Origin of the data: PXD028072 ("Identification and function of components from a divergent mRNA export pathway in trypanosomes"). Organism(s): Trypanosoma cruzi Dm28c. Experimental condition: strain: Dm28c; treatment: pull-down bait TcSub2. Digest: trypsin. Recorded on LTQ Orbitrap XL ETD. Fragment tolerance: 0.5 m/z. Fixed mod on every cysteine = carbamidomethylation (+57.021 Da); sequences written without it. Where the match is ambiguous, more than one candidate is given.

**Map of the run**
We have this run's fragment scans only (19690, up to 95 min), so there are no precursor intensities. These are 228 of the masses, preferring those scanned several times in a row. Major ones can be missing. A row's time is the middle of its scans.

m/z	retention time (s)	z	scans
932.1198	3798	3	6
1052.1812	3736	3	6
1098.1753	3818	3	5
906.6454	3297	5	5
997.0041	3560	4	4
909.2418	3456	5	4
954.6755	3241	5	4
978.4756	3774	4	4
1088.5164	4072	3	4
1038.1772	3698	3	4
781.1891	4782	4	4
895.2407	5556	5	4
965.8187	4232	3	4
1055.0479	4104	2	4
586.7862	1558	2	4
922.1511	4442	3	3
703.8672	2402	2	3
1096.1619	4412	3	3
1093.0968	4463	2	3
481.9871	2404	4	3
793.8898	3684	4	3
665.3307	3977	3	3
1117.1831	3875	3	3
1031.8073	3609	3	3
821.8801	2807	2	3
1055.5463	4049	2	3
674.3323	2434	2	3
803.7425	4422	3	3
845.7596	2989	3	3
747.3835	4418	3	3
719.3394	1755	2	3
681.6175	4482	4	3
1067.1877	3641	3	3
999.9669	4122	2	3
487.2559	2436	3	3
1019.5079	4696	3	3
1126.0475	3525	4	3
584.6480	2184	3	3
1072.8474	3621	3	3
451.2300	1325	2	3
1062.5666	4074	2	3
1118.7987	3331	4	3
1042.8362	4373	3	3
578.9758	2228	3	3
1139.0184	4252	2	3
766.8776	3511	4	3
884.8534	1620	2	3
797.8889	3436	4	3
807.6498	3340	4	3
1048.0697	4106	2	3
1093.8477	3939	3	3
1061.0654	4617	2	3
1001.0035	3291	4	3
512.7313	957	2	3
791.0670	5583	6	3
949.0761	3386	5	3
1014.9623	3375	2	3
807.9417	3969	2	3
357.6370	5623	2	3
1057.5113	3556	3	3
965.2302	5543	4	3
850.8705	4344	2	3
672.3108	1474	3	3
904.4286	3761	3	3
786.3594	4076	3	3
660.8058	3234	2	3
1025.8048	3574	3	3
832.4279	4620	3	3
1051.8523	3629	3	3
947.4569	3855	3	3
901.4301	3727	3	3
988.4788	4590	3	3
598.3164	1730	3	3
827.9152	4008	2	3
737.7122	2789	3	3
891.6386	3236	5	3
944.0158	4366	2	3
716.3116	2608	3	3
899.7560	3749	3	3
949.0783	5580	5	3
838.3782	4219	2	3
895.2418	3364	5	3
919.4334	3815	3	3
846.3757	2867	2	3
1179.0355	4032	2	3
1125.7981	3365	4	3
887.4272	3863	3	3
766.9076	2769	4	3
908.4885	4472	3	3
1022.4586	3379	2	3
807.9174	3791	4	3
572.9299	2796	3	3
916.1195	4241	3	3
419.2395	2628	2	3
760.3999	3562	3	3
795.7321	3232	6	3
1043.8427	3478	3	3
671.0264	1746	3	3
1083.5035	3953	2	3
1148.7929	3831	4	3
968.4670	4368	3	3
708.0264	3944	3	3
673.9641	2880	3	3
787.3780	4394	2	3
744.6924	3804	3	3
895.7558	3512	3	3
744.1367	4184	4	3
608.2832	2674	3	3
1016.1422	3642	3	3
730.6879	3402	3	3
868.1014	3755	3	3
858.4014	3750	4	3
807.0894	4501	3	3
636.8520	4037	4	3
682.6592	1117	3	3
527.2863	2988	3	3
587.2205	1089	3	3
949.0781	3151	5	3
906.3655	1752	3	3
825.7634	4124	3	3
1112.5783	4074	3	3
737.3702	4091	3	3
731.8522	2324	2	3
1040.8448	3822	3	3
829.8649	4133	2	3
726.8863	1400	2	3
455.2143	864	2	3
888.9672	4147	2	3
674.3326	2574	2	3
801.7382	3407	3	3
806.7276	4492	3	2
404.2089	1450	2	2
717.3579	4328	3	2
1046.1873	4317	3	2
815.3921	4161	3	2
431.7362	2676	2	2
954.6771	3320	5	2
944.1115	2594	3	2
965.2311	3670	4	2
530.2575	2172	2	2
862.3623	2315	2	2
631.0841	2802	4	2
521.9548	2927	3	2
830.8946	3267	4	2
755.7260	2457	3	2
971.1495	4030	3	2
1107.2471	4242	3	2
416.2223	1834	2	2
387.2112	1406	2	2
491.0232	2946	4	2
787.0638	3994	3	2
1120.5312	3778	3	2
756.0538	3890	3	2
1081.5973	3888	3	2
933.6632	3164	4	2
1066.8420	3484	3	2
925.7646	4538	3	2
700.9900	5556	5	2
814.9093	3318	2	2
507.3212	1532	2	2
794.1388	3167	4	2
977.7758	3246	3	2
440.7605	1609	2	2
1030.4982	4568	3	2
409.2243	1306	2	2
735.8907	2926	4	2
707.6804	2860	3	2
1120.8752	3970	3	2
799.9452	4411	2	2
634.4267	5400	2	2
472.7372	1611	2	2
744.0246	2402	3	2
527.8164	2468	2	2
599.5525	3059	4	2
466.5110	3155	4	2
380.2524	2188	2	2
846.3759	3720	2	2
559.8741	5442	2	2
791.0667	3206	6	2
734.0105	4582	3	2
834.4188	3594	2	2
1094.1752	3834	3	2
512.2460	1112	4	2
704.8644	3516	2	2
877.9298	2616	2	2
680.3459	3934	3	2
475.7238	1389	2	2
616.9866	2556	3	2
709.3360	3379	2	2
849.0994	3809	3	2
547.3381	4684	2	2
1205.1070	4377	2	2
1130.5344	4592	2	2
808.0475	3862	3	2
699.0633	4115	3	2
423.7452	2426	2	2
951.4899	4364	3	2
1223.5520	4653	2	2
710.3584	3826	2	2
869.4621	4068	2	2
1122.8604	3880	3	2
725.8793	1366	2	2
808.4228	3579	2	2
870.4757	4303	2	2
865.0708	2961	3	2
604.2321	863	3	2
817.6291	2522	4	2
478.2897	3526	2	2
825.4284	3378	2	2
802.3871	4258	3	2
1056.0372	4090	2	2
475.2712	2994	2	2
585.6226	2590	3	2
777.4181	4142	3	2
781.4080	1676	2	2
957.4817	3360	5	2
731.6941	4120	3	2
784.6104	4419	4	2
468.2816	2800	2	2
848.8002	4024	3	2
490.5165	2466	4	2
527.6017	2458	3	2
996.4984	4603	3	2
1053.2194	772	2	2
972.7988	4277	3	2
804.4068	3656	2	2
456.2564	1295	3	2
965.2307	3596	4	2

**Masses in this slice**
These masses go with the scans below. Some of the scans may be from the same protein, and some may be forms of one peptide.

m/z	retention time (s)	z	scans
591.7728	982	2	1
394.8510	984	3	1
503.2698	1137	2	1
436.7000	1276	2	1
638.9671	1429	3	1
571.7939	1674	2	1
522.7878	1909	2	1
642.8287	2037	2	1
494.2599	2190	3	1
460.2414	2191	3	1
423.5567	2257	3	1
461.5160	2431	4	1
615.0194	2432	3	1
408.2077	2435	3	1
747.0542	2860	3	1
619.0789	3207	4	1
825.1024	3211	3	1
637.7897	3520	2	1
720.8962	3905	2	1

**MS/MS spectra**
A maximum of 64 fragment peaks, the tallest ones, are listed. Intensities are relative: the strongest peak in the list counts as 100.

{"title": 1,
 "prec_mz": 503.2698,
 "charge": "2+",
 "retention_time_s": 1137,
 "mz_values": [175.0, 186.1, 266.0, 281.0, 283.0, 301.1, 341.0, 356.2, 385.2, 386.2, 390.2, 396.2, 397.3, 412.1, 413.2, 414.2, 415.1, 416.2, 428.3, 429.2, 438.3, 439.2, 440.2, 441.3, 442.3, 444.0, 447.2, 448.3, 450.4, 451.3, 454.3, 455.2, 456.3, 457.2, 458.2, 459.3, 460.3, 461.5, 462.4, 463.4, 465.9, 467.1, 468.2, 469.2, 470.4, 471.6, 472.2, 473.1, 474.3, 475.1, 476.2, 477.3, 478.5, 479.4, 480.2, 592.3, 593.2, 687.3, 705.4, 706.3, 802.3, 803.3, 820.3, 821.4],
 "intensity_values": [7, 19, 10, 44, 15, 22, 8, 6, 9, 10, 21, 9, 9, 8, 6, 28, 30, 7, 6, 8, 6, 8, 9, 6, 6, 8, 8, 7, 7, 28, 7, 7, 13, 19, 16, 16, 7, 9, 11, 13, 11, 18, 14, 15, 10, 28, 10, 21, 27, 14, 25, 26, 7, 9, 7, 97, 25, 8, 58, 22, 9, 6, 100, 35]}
Labelled peaks:
m/z 175.0: y1
m/z 186.1: b2
m/z 283.0: b3-H2O
m/z 301.1: b3
m/z 386.2: a4
m/z 390.2: y3
m/z 396.2: b4-H2O
m/z 397.3: b4-NH3
m/z 414.2: b4
m/z 592.3: y5
m/z 593.2: y5 isotope
m/z 687.3: y6-H2O
m/z 705.4: y6
m/z 706.3: y6 isotope
m/z 802.3: y7-H2O
m/z 820.3: y7
m/z 821.4: y7 isotope
Candidate peptides: {"GKDLTTSQR": 0.99}
From: Putative heat shock protein 70 (Hsp70) (C4B63_133g58, A0A2V2UPX3)

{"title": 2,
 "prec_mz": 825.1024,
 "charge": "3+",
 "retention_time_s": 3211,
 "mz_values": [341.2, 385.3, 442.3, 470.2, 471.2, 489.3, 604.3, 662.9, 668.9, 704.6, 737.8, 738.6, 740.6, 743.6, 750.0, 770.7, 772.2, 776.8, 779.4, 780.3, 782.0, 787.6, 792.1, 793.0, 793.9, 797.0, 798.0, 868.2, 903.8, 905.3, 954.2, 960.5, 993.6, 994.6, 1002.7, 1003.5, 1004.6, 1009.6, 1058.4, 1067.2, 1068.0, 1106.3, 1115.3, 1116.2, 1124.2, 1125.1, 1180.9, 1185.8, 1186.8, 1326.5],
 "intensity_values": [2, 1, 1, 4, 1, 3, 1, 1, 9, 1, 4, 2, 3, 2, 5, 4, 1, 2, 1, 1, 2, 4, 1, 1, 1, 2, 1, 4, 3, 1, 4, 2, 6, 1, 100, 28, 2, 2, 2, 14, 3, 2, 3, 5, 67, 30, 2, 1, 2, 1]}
Labelled peaks:
m/z 341.2: b3
m/z 470.2: b4
m/z 471.2: b4 isotope
m/z 489.3: y4
m/z 668.9: y19+++
m/z 740.6: y13++
m/z 750.0: y21+++
m/z 787.6: y22+++
m/z 868.2: y16++
m/z 903.8: y17++
m/z 954.2: y18++
m/z 1002.7: y19++
m/z 1067.2: y20++
m/z 1115.3: y21-H2O++
m/z 1124.2: y21++
m/z 1180.9: y22++
Candidate peptides: {"IINEPTAAAIAYGLDKVEDGKER": 0.99}
From: Putative heat shock protein 70 (Hsp70) (C4B63_133g58, A0A2V2UPX3)

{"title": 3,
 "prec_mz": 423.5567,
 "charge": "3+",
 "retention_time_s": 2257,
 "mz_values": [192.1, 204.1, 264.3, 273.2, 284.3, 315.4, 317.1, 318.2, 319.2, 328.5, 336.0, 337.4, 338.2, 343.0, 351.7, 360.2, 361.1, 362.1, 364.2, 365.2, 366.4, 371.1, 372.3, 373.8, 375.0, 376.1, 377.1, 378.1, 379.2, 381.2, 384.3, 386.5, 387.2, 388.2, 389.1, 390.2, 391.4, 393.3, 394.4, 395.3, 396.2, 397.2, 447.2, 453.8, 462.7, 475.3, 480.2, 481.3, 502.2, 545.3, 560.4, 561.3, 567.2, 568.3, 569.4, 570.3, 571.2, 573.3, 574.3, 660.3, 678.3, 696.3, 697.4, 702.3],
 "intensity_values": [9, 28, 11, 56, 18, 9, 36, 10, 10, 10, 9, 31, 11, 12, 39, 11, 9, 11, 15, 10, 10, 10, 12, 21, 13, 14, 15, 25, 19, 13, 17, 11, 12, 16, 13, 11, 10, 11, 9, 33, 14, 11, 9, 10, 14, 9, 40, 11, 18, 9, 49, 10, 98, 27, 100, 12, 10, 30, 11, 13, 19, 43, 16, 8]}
Labelled peaks:
m/z 204.1: y2
m/z 284.3: y5++
m/z 317.1: y3
m/z 351.7: b6++
m/z 384.3: y7++
m/z 395.3: b7++
m/z 480.2: y4
m/z 481.3: y4 isotope
m/z 502.2: b4
m/z 567.2: y5
m/z 568.3: y5 isotope
m/z 569.4: y10++
m/z 573.3: b5
m/z 574.3: b5 isotope
m/z 696.3: y6
m/z 697.4: y6 isotope
m/z 702.3: b6
Candidate peptides: {"MKEIAESYLGK": 0.99}
From: Putative heat shock protein 70 (Hsp70) (C4B63_133g58, A0A2V2UPX3)

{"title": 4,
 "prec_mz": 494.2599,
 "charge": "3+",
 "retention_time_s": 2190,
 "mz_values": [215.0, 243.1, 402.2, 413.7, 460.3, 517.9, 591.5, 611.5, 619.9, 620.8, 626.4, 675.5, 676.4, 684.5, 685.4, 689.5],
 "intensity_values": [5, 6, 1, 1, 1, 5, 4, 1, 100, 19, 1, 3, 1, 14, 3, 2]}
Labelled peaks:
m/z 215.0: a2
m/z 243.1: b2
m/z 619.9: y11++
m/z 675.5: y6
m/z 676.4: y6 isotope
Candidate peptides: {"EIAESYLGEKVSR": 0.65}
From: a variant or close relative of Putative heat shock protein 70 (Hsp70) (C4B63_133g58, A0A2V2UPX3), if the peptide is right

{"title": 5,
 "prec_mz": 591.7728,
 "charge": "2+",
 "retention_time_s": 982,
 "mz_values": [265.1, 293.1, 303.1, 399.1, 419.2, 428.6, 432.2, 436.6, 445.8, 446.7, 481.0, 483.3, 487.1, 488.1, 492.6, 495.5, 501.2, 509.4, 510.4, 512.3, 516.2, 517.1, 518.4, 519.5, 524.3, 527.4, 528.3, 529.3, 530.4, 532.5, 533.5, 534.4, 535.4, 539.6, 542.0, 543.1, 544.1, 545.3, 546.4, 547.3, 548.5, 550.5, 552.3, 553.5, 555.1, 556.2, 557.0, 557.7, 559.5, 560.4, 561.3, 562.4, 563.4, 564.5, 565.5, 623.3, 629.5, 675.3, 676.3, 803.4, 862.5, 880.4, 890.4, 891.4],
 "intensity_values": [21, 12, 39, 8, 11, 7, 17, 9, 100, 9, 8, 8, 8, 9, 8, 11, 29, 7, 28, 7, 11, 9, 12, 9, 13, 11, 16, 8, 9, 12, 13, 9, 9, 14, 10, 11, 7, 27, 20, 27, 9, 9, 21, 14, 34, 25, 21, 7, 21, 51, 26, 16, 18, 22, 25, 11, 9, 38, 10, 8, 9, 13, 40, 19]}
Labelled peaks:
m/z 265.1: a2
m/z 293.1: b2
m/z 303.1: y2
m/z 432.2: y3
m/z 445.8: y7++
m/z 510.4: y8++
m/z 560.4: y4
m/z 675.3: y5
m/z 676.3: y5 isotope
m/z 803.4: y6
m/z 880.4: b7
m/z 890.4: y7
m/z 891.4: y7 isotope
Candidate peptides: {"YESQDKEQR": 0.99}
From: Putative heat shock protein 70 (Hsp70) (C4B63_133g58, A0A2V2UPX3)

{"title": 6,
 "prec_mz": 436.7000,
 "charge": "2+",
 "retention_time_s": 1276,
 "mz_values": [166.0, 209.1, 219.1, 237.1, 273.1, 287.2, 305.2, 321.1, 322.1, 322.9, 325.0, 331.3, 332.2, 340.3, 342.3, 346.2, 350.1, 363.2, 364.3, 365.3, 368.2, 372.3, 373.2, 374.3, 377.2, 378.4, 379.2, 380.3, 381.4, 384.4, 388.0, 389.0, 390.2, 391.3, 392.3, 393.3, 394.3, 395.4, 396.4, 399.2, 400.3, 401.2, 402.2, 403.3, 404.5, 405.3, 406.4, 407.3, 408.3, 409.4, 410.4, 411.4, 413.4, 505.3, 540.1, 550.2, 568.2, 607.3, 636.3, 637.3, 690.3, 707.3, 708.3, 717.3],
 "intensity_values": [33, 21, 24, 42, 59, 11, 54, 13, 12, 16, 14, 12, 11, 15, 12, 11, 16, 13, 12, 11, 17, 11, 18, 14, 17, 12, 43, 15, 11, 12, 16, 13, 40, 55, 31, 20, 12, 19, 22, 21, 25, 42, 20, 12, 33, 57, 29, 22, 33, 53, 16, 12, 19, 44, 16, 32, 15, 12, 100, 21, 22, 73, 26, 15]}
Labelled peaks: nothing assigned
Candidate peptides: none found

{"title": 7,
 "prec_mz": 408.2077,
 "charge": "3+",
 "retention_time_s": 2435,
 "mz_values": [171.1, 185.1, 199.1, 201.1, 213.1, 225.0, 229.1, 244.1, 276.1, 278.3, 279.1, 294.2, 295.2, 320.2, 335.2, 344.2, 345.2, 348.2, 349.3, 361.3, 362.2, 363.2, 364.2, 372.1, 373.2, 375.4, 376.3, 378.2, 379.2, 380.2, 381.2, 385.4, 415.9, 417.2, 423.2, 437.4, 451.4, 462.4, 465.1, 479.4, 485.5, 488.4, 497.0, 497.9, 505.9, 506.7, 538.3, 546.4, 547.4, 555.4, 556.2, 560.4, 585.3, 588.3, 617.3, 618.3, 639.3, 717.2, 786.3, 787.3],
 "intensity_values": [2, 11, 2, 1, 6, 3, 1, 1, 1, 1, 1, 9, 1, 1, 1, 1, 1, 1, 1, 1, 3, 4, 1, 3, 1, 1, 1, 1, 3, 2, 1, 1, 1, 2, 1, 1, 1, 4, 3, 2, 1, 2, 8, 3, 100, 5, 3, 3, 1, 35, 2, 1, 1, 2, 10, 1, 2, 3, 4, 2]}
Labelled peaks:
m/z 185.1: a2
m/z 213.1: b2
m/z 294.2: y2
m/z 462.4: y7++
m/z 465.1: b8++
m/z 505.9: y8++
m/z 538.3: y4
m/z 546.4: y9-H2O++
m/z 555.4: y9++
m/z 786.3: y6
m/z 787.3: y6 isotope
Candidate peptides: {"LVSHFTDEFK": 0.99}
From: Putative heat shock protein 70 (Hsp70) (C4B63_133g58, A0A2V2UPX3)

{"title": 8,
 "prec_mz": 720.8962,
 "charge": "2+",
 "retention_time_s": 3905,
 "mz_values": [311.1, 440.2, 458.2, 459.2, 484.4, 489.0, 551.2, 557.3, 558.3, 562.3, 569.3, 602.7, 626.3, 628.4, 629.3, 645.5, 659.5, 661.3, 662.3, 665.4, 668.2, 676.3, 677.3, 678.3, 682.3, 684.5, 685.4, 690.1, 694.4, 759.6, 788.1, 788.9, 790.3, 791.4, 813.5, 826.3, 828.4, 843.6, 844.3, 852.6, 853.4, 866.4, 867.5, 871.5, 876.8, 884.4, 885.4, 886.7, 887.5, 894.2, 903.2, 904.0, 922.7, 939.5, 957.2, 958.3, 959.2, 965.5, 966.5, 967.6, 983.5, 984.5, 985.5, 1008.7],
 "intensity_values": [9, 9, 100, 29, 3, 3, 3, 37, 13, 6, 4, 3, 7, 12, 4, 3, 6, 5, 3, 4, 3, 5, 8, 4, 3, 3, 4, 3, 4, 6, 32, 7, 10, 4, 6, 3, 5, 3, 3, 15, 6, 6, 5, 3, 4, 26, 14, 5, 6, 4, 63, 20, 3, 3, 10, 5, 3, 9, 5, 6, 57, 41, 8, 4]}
Labelled peaks:
m/z 440.2: y3-H2O
m/z 458.2: y3
m/z 459.2: y3 isotope
m/z 484.4: b5
m/z 557.3: y4
m/z 558.3: y4 isotope
m/z 628.4: y5
m/z 629.3: y5 isotope
m/z 682.3: y6-NH3
m/z 813.5: b8
m/z 828.4: y7
m/z 866.4: b9-H2O
m/z 884.4: b9
m/z 885.4: b9 isotope
m/z 939.5: y8-H2O
m/z 965.5: b10-H2O
m/z 966.5: b10-H2O isotope
m/z 983.5: b10
m/z 984.5: b10 isotope
Candidate peptides: {"GISLLEEAAVPWR": 0.90}
From: Putative rRNA processing protein (C4B63_233g12, A0A2V2UK32)

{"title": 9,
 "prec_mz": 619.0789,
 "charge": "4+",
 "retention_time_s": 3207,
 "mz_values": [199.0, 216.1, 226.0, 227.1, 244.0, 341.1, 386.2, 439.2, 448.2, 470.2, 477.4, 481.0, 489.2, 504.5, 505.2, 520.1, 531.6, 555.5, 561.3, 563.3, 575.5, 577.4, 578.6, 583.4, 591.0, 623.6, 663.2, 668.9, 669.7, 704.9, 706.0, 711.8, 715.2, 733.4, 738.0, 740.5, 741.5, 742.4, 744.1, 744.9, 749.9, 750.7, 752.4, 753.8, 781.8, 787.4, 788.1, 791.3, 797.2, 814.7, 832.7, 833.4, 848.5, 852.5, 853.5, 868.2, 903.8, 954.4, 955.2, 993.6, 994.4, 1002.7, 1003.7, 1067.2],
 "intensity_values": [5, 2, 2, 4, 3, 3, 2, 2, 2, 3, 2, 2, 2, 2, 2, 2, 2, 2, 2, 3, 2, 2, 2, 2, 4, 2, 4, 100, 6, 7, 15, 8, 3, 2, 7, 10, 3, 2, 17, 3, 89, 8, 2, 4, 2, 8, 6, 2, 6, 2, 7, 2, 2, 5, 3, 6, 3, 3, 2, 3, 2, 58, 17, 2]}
Same neutral mass as scan 2, at another charge and at about the same time. Recurring here: that scan's b3, b4, y13++, y16++, y19++, y19+++, y21+++ and y22+++.
Labelled peaks:
m/z 227.1: b2
m/z 341.1: b3
m/z 470.2: b4
m/z 623.6: y11++
m/z 668.9: y19+++
m/z 704.9: y12++
m/z 706.0: y20-H2O+++ or y20-NH3+++
m/z 740.5: y13++
m/z 744.1: y21-H2O+++ or y21-NH3+++
m/z 749.9: y21+++
m/z 787.4: y22+++
m/z 797.2: y14++
m/z 868.2: y16++
m/z 1002.7: y19++
Candidate peptides: {"IINEPTAAAIAYGLDKVEDGKER": 0.99}
From: Putative heat shock protein 70 (Hsp70) (C4B63_133g58, A0A2V2UPX3)

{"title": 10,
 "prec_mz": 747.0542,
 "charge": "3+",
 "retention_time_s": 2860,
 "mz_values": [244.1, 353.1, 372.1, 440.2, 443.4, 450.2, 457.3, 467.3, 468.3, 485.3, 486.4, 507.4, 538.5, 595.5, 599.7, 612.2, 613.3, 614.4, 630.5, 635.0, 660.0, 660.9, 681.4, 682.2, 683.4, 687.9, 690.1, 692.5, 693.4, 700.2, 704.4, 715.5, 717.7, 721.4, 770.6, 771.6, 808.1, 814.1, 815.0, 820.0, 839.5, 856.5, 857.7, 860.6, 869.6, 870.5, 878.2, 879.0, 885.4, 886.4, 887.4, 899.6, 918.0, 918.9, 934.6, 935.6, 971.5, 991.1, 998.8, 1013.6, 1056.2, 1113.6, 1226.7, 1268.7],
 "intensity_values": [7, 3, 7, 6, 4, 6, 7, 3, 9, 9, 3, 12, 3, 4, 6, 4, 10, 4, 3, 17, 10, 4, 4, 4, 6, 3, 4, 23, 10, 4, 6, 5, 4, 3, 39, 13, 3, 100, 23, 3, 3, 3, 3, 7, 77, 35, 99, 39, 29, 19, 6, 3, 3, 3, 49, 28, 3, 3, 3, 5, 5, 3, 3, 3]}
Labelled peaks: nothing assigned
Candidate peptides: no reliable match

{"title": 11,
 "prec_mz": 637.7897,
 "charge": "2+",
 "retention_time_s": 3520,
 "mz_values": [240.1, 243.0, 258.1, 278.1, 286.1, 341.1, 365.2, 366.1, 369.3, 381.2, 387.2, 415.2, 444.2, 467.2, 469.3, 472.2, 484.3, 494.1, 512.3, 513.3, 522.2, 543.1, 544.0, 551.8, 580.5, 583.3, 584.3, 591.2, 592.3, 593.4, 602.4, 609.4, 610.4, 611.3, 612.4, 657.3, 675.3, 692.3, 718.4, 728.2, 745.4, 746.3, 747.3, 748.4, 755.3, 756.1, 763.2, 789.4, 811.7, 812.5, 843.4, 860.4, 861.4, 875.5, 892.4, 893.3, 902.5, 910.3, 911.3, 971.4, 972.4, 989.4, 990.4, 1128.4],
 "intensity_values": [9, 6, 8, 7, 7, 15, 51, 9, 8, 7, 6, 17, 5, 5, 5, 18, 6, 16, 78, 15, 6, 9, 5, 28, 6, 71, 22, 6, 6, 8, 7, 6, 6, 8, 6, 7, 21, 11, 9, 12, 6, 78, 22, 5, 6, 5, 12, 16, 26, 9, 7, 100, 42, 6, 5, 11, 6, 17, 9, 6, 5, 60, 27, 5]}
Labelled peaks:
m/z 258.1: a3
m/z 278.1: y2
m/z 286.1: b3
m/z 365.2: y3
m/z 366.1: y3 isotope
m/z 387.2: a4
m/z 415.2: b4
m/z 494.1: y4-H2O
m/z 512.3: y4
m/z 513.3: y4 isotope
m/z 551.8: y9++
m/z 583.3: y5
m/z 584.3: y5 isotope
m/z 675.3: b6-NH3
m/z 692.3: b6
m/z 728.2: y6-H2O
m/z 745.4: b7-H2O
m/z 746.3: y6
m/z 747.3: y6 isotope
m/z 763.2: b7
m/z 843.4: y7-NH3
m/z 860.4: y7
m/z 861.4: y7 isotope
m/z 892.4: b8-H2O
m/z 893.3: b8-NH3
m/z 910.3: b8
m/z 911.3: b8 isotope
m/z 971.4: y8-H2O
m/z 989.4: y8
m/z 990.4: y8 isotope
m/z 1128.4: b10
Candidate peptides: {"N(deam)GLENYAFSMK": 0.98}
From: Putative heat shock protein 70 (Hsp70) (C4B63_133g58, A0A2V2UPX3)

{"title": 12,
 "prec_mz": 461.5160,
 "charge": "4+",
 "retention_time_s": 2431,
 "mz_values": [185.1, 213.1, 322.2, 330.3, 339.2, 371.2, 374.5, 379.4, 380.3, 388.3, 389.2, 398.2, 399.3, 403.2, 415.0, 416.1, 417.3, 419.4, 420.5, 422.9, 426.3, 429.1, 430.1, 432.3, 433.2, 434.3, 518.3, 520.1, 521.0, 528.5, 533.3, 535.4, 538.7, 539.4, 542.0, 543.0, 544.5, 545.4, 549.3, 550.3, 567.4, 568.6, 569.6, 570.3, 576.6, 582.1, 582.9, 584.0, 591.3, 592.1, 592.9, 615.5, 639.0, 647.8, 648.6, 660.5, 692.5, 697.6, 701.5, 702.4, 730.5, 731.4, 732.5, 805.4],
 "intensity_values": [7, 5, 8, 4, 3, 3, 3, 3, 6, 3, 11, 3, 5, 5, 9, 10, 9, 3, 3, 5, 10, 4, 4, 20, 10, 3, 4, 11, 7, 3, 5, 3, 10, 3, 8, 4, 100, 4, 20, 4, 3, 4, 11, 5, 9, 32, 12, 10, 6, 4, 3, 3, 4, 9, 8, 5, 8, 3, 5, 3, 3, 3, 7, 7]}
Labelled peaks:
m/z 213.1: b2
m/z 322.2: y2
m/z 432.3: y3-H2O or b12+++
m/z 544.5: y14+++
m/z 549.3: y4
m/z 550.3: y4 isotope
m/z 582.1: y15+++
m/z 647.8: b12++
Candidate peptides: {"VITKGDDKPVIQVQFR": 0.99}
From: Putative heat shock protein 70 (Hsp70) (C4B63_133g58, A0A2V2UPX3)

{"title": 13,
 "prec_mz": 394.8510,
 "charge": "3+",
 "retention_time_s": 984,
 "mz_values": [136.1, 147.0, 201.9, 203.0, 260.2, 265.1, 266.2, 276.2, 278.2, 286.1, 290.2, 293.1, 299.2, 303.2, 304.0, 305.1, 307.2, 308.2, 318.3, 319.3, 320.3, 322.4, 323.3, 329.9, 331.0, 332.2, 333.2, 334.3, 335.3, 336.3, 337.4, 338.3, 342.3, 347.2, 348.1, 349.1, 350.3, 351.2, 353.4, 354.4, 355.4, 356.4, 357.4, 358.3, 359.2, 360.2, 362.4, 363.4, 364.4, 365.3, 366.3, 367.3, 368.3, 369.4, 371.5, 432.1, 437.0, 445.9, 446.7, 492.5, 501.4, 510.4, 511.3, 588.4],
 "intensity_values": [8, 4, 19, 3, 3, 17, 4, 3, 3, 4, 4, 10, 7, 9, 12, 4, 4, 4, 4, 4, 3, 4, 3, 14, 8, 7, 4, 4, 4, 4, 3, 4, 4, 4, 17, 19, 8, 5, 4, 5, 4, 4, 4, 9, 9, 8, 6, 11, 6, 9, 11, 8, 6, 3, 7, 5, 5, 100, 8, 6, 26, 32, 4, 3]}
The same neutral mass as scan 5, at another charge and at about the same time. The peaks in common include scan 5's b2, y2, y7++ and y8++.
Labelled peaks:
m/z 265.1: a2
m/z 293.1: b2
m/z 303.2: y2
m/z 445.9: y7++
m/z 501.4: y8-H2O++
m/z 510.4: y8++
Candidate peptides: {"YESQDKEQR": 0.95}
From: Putative heat shock protein 70 (Hsp70) (C4B63_133g58, A0A2V2UPX3)

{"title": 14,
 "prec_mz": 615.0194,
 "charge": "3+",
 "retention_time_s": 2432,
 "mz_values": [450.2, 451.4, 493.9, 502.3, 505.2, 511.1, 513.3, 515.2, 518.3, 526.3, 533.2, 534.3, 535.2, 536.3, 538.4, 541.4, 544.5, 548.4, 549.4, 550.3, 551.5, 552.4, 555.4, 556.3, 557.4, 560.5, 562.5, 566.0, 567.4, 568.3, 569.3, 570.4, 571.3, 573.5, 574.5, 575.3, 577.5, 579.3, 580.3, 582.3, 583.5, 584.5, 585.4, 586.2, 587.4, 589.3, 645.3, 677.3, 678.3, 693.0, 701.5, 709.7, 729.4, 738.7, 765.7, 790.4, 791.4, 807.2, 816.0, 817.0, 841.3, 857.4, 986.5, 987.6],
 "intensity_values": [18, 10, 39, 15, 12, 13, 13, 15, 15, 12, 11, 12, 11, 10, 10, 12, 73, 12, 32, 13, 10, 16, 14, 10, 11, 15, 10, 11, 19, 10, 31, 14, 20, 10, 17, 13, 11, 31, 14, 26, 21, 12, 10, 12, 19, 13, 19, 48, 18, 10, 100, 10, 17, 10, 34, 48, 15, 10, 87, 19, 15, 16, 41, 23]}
Labelled peaks:
m/z 450.2: y3
m/z 493.9: y8++
m/z 544.5: y14+++
m/z 549.4: y4
m/z 550.3: y4 isotope
m/z 677.3: y5
m/z 678.3: y5 isotope
m/z 701.5: y12++
m/z 729.4: b7
m/z 765.7: y13++
m/z 790.4: y6
m/z 791.4: y6 isotope
m/z 816.0: y14++
m/z 857.4: b8
m/z 986.5: y8
m/z 987.6: y8 isotope
Candidate peptides: {"VITKGDDKPVIQVQFR": 0.99}
From: Putative heat shock protein 70 (Hsp70) (C4B63_133g58, A0A2V2UPX3)

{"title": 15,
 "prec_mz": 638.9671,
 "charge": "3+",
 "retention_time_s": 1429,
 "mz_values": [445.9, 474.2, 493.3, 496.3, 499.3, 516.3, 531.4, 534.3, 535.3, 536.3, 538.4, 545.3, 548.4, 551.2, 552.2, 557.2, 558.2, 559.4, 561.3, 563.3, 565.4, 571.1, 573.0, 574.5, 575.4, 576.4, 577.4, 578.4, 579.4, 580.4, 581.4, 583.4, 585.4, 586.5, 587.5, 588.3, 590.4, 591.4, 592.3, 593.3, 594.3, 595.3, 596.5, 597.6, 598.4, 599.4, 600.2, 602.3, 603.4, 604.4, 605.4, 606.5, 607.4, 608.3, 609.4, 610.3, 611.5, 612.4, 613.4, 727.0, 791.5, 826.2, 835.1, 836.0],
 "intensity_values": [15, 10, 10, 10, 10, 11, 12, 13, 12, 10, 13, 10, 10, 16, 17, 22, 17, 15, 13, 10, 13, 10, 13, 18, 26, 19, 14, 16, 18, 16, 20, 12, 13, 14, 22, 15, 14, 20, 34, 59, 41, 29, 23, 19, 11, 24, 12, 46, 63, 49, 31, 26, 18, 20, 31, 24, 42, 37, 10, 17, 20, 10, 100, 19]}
Labelled peaks:
m/z 534.3: b5
m/z 727.0: y12++
m/z 791.5: y13++
m/z 835.1: y14++
Candidate peptides: {"M(ox)VSEAAKYESQDKEQR": 0.95}
From: Putative heat shock protein 70 (Hsp70) (C4B63_133g58, A0A2V2UPX3)

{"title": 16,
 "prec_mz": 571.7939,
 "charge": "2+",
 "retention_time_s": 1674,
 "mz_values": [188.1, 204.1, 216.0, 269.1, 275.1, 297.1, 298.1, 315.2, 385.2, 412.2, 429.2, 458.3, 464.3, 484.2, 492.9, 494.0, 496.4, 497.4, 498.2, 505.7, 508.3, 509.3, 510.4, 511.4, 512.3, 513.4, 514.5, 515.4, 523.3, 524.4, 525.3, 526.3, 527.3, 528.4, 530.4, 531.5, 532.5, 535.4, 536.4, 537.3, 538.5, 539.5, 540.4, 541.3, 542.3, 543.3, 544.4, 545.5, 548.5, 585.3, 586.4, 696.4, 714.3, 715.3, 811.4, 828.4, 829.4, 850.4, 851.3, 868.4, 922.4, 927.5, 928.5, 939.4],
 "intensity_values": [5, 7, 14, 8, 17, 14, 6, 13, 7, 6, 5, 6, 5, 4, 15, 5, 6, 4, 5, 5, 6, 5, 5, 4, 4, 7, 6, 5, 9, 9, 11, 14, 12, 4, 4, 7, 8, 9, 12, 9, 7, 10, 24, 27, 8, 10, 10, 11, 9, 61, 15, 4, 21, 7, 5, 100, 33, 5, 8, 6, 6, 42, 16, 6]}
Labelled peaks:
m/z 188.1: a2
m/z 204.1: y2
m/z 216.0: b2
m/z 275.1: y3
m/z 297.1: b3-H2O
m/z 315.2: b3
m/z 412.2: b4-NH3
m/z 429.2: b4
m/z 464.3: y9++
m/z 585.3: y6
m/z 586.4: y6 isotope
m/z 696.4: y7-H2O
m/z 714.3: y7
m/z 715.3: y7 isotope
m/z 811.4: y8-NH3
m/z 828.4: y8
m/z 829.4: y8 isotope
m/z 850.4: b8-H2O
m/z 851.3: b8-NH3
m/z 868.4: b8
m/z 922.4: b9-NH3
m/z 927.5: y9
m/z 928.5: y9 isotope
m/z 939.4: b9
Candidate peptides: {"NTVNEPNVAGK": 0.99}
From: Putative heat shock protein 70 (Hsp70) (C4B63_133g58, A0A2V2UPX3)

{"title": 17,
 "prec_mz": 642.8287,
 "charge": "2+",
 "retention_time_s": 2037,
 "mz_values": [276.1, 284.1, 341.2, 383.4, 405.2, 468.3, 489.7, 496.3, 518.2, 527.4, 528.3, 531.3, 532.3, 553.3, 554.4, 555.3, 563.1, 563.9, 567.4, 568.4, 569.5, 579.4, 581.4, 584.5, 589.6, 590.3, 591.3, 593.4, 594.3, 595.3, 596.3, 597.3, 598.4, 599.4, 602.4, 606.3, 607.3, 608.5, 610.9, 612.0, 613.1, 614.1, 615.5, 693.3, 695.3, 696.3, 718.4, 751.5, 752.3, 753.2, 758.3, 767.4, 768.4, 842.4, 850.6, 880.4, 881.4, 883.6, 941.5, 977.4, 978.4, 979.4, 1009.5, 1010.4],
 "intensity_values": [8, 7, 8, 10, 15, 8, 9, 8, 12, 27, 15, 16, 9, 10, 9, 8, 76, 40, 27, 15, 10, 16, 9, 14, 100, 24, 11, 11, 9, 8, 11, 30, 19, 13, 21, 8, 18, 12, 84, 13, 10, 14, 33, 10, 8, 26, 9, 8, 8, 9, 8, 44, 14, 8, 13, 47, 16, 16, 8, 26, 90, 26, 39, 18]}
Compared with scan 3, this peptide measures about 15.99 Da heavier. The peaks in common include scan 3's y5, y5++ and y6. Moved by the same mass: scan 3's b4 to 518.2, b6 to 718.4.
Labelled peaks:
m/z 276.1: b2
m/z 284.1: y5++
m/z 405.2: b3
m/z 496.3: y9-H2O++
m/z 518.2: b4
m/z 567.4: y5
m/z 696.3: y6
m/z 718.4: b6
m/z 767.4: y7
m/z 768.4: y7 isotope
m/z 880.4: y8
m/z 881.4: y8 isotope
m/z 1009.5: y9
m/z 1010.4: y9 isotope
Candidate peptides: {"M(ox)KEIAESYLGK": 0.99}
From: Putative heat shock protein 70 (Hsp70) (C4B63_133g58, A0A2V2UPX3)

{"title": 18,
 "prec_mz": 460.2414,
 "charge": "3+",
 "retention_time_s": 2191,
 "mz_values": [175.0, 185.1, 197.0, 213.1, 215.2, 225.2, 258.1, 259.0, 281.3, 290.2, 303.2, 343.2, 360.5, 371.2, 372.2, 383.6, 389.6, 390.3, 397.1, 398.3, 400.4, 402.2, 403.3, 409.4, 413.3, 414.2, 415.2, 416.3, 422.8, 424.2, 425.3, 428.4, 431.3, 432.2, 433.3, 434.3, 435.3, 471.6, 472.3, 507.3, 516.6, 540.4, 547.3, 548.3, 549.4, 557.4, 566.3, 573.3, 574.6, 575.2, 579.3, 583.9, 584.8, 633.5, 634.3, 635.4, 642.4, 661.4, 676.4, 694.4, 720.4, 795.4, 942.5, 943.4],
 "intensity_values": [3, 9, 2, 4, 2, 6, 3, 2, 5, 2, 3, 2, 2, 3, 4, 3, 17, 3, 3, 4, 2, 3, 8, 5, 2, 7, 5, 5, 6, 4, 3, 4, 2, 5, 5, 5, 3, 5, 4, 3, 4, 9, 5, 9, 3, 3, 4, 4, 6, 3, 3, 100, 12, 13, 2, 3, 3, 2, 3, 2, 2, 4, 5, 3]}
Compared with scan 7, the neutral mass is about 156.10 Da heavier. Shared peaks include that scan's b2. Shifted by that mass, divided by the ion's charge: that scan's y4 to 694.4 (y5 here), y6 to 942.5 (y7 here), y7++ to 540.4 (y8++ here), y8++ to 583.9 (y9++ here), y9++ to 633.5 (y10++ here).
Labelled peaks:
m/z 185.1: a2
m/z 213.1: b2
m/z 303.2: y2
m/z 398.3: y6++
m/z 540.4: y8++
m/z 579.3: y4
m/z 583.9: y9++
m/z 633.5: y10++
m/z 694.4: y5
m/z 795.4: y6
m/z 942.5: y7
m/z 943.4: y7 isotope
Candidate peptides: {"LVSHFTDEFKR": 0.99}
From: Putative heat shock protein 70 (Hsp70) (C4B63_133g58, A0A2V2UPX3)

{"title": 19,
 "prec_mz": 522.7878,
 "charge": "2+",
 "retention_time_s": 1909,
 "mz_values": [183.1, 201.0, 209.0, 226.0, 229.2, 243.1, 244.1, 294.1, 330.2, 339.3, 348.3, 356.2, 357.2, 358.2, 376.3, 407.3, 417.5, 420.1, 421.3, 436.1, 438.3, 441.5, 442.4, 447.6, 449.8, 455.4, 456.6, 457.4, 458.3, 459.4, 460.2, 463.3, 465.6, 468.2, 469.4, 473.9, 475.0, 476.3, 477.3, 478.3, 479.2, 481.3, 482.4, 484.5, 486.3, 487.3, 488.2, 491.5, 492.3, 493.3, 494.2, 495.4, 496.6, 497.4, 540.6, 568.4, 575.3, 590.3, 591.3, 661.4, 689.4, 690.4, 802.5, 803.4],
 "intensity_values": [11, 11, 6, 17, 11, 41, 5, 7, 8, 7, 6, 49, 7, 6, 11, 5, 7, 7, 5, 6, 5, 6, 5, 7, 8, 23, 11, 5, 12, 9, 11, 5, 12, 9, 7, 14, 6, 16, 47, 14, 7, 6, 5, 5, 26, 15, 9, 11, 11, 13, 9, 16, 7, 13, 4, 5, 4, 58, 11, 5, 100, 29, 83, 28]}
Labelled peaks:
m/z 226.0: b2-NH3
m/z 243.1: b2
m/z 339.3: b3-NH3
m/z 356.2: b3
m/z 357.2: b3 isotope
m/z 376.3: y3
m/z 438.3: b4-NH3
m/z 455.4: b4
m/z 460.2: y4-NH3
m/z 477.3: y4
m/z 478.3: y4 isotope
m/z 568.4: b5
m/z 590.3: y5
m/z 591.3: y5 isotope
m/z 689.4: y6
m/z 690.4: y6 isotope
m/z 802.5: y7
m/z 803.4: y7 isotope
Candidate peptides: {"NQIVLTNDK": 0.50, "NQIVITNDK": 0.50}
These differ only by I and L, which have the same mass.
From: Putative heat shock protein 70 (Hsp70) (C4B63_133g58, A0A2V2UPX3)

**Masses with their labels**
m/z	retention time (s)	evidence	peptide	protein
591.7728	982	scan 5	YESQDKEQR	Putative heat shock protein 70 (Hsp70) (A0A2V2UPX3)
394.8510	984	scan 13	YESQDKEQR	Putative heat shock protein 70 (Hsp70) (A0A2V2UPX3)
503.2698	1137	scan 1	GKDLTTSQR	Putative heat shock protein 70 (Hsp70) (A0A2V2UPX3)
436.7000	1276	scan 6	unlabelled	-
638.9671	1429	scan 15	M(ox)VSEAAKYESQDKEQR	Putative heat shock protein 70 (Hsp70) (A0A2V2UPX3)
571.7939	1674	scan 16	NTVNEPNVAGK	Putative heat shock protein 70 (Hsp70) (A0A2V2UPX3)
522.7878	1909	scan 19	NQIVLTNDK (I or L uncertain)	Putative heat shock protein 70 (Hsp70) (A0A2V2UPX3)
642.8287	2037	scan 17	M(ox)KEIAESYLGK	Putative heat shock protein 70 (Hsp70) (A0A2V2UPX3)
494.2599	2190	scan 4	EIAESYLGEKVSR (uncertain)	a variant or close relative of Putative heat shock protein 70 (Hsp70) (A0A2V2UPX3), if the peptide is right
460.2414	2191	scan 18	LVSHFTDEFKR	Putative heat shock protein 70 (Hsp70) (A0A2V2UPX3)
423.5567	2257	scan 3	MKEIAESYLGK	Putative heat shock protein 70 (Hsp70) (A0A2V2UPX3)
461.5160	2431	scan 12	VITKGDDKPVIQVQFR	Putative heat shock protein 70 (Hsp70) (A0A2V2UPX3)
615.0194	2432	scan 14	VITKGDDKPVIQVQFR	Putative heat shock protein 70 (Hsp70) (A0A2V2UPX3)
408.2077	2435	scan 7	LVSHFTDEFK	Putative heat shock protein 70 (Hsp70) (A0A2V2UPX3)
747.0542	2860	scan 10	unlabelled	-
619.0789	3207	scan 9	IINEPTAAAIAYGLDKVEDGKER	Putative heat shock protein 70 (Hsp70) (A0A2V2UPX3)
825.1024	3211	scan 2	IINEPTAAAIAYGLDKVEDGKER	Putative heat shock protein 70 (Hsp70) (A0A2V2UPX3)
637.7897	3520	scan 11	N(deam)GLENYAFSMK	Putative heat shock protein 70 (Hsp70) (A0A2V2UPX3)
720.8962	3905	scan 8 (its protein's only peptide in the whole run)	GISLLEEAAVPWR	Putative rRNA processing protein (A0A2V2UK32) (rests on one peptide)

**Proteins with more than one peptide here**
- Scans 1, 2, 3, 5, 7, 9, 11, 12, 13, 14, 15, 16, 17, 18 and 19: 11 peptides of Putative heat shock protein 70 (Hsp70) (C4B63_133g58, A0A2V2UPX3). These scans cover residues 94-109, 128-138, 173-195, 239-249, 253-261, 502-510, 521-536 and 543-564 of its 686 residues. Scan 4 may belong here too.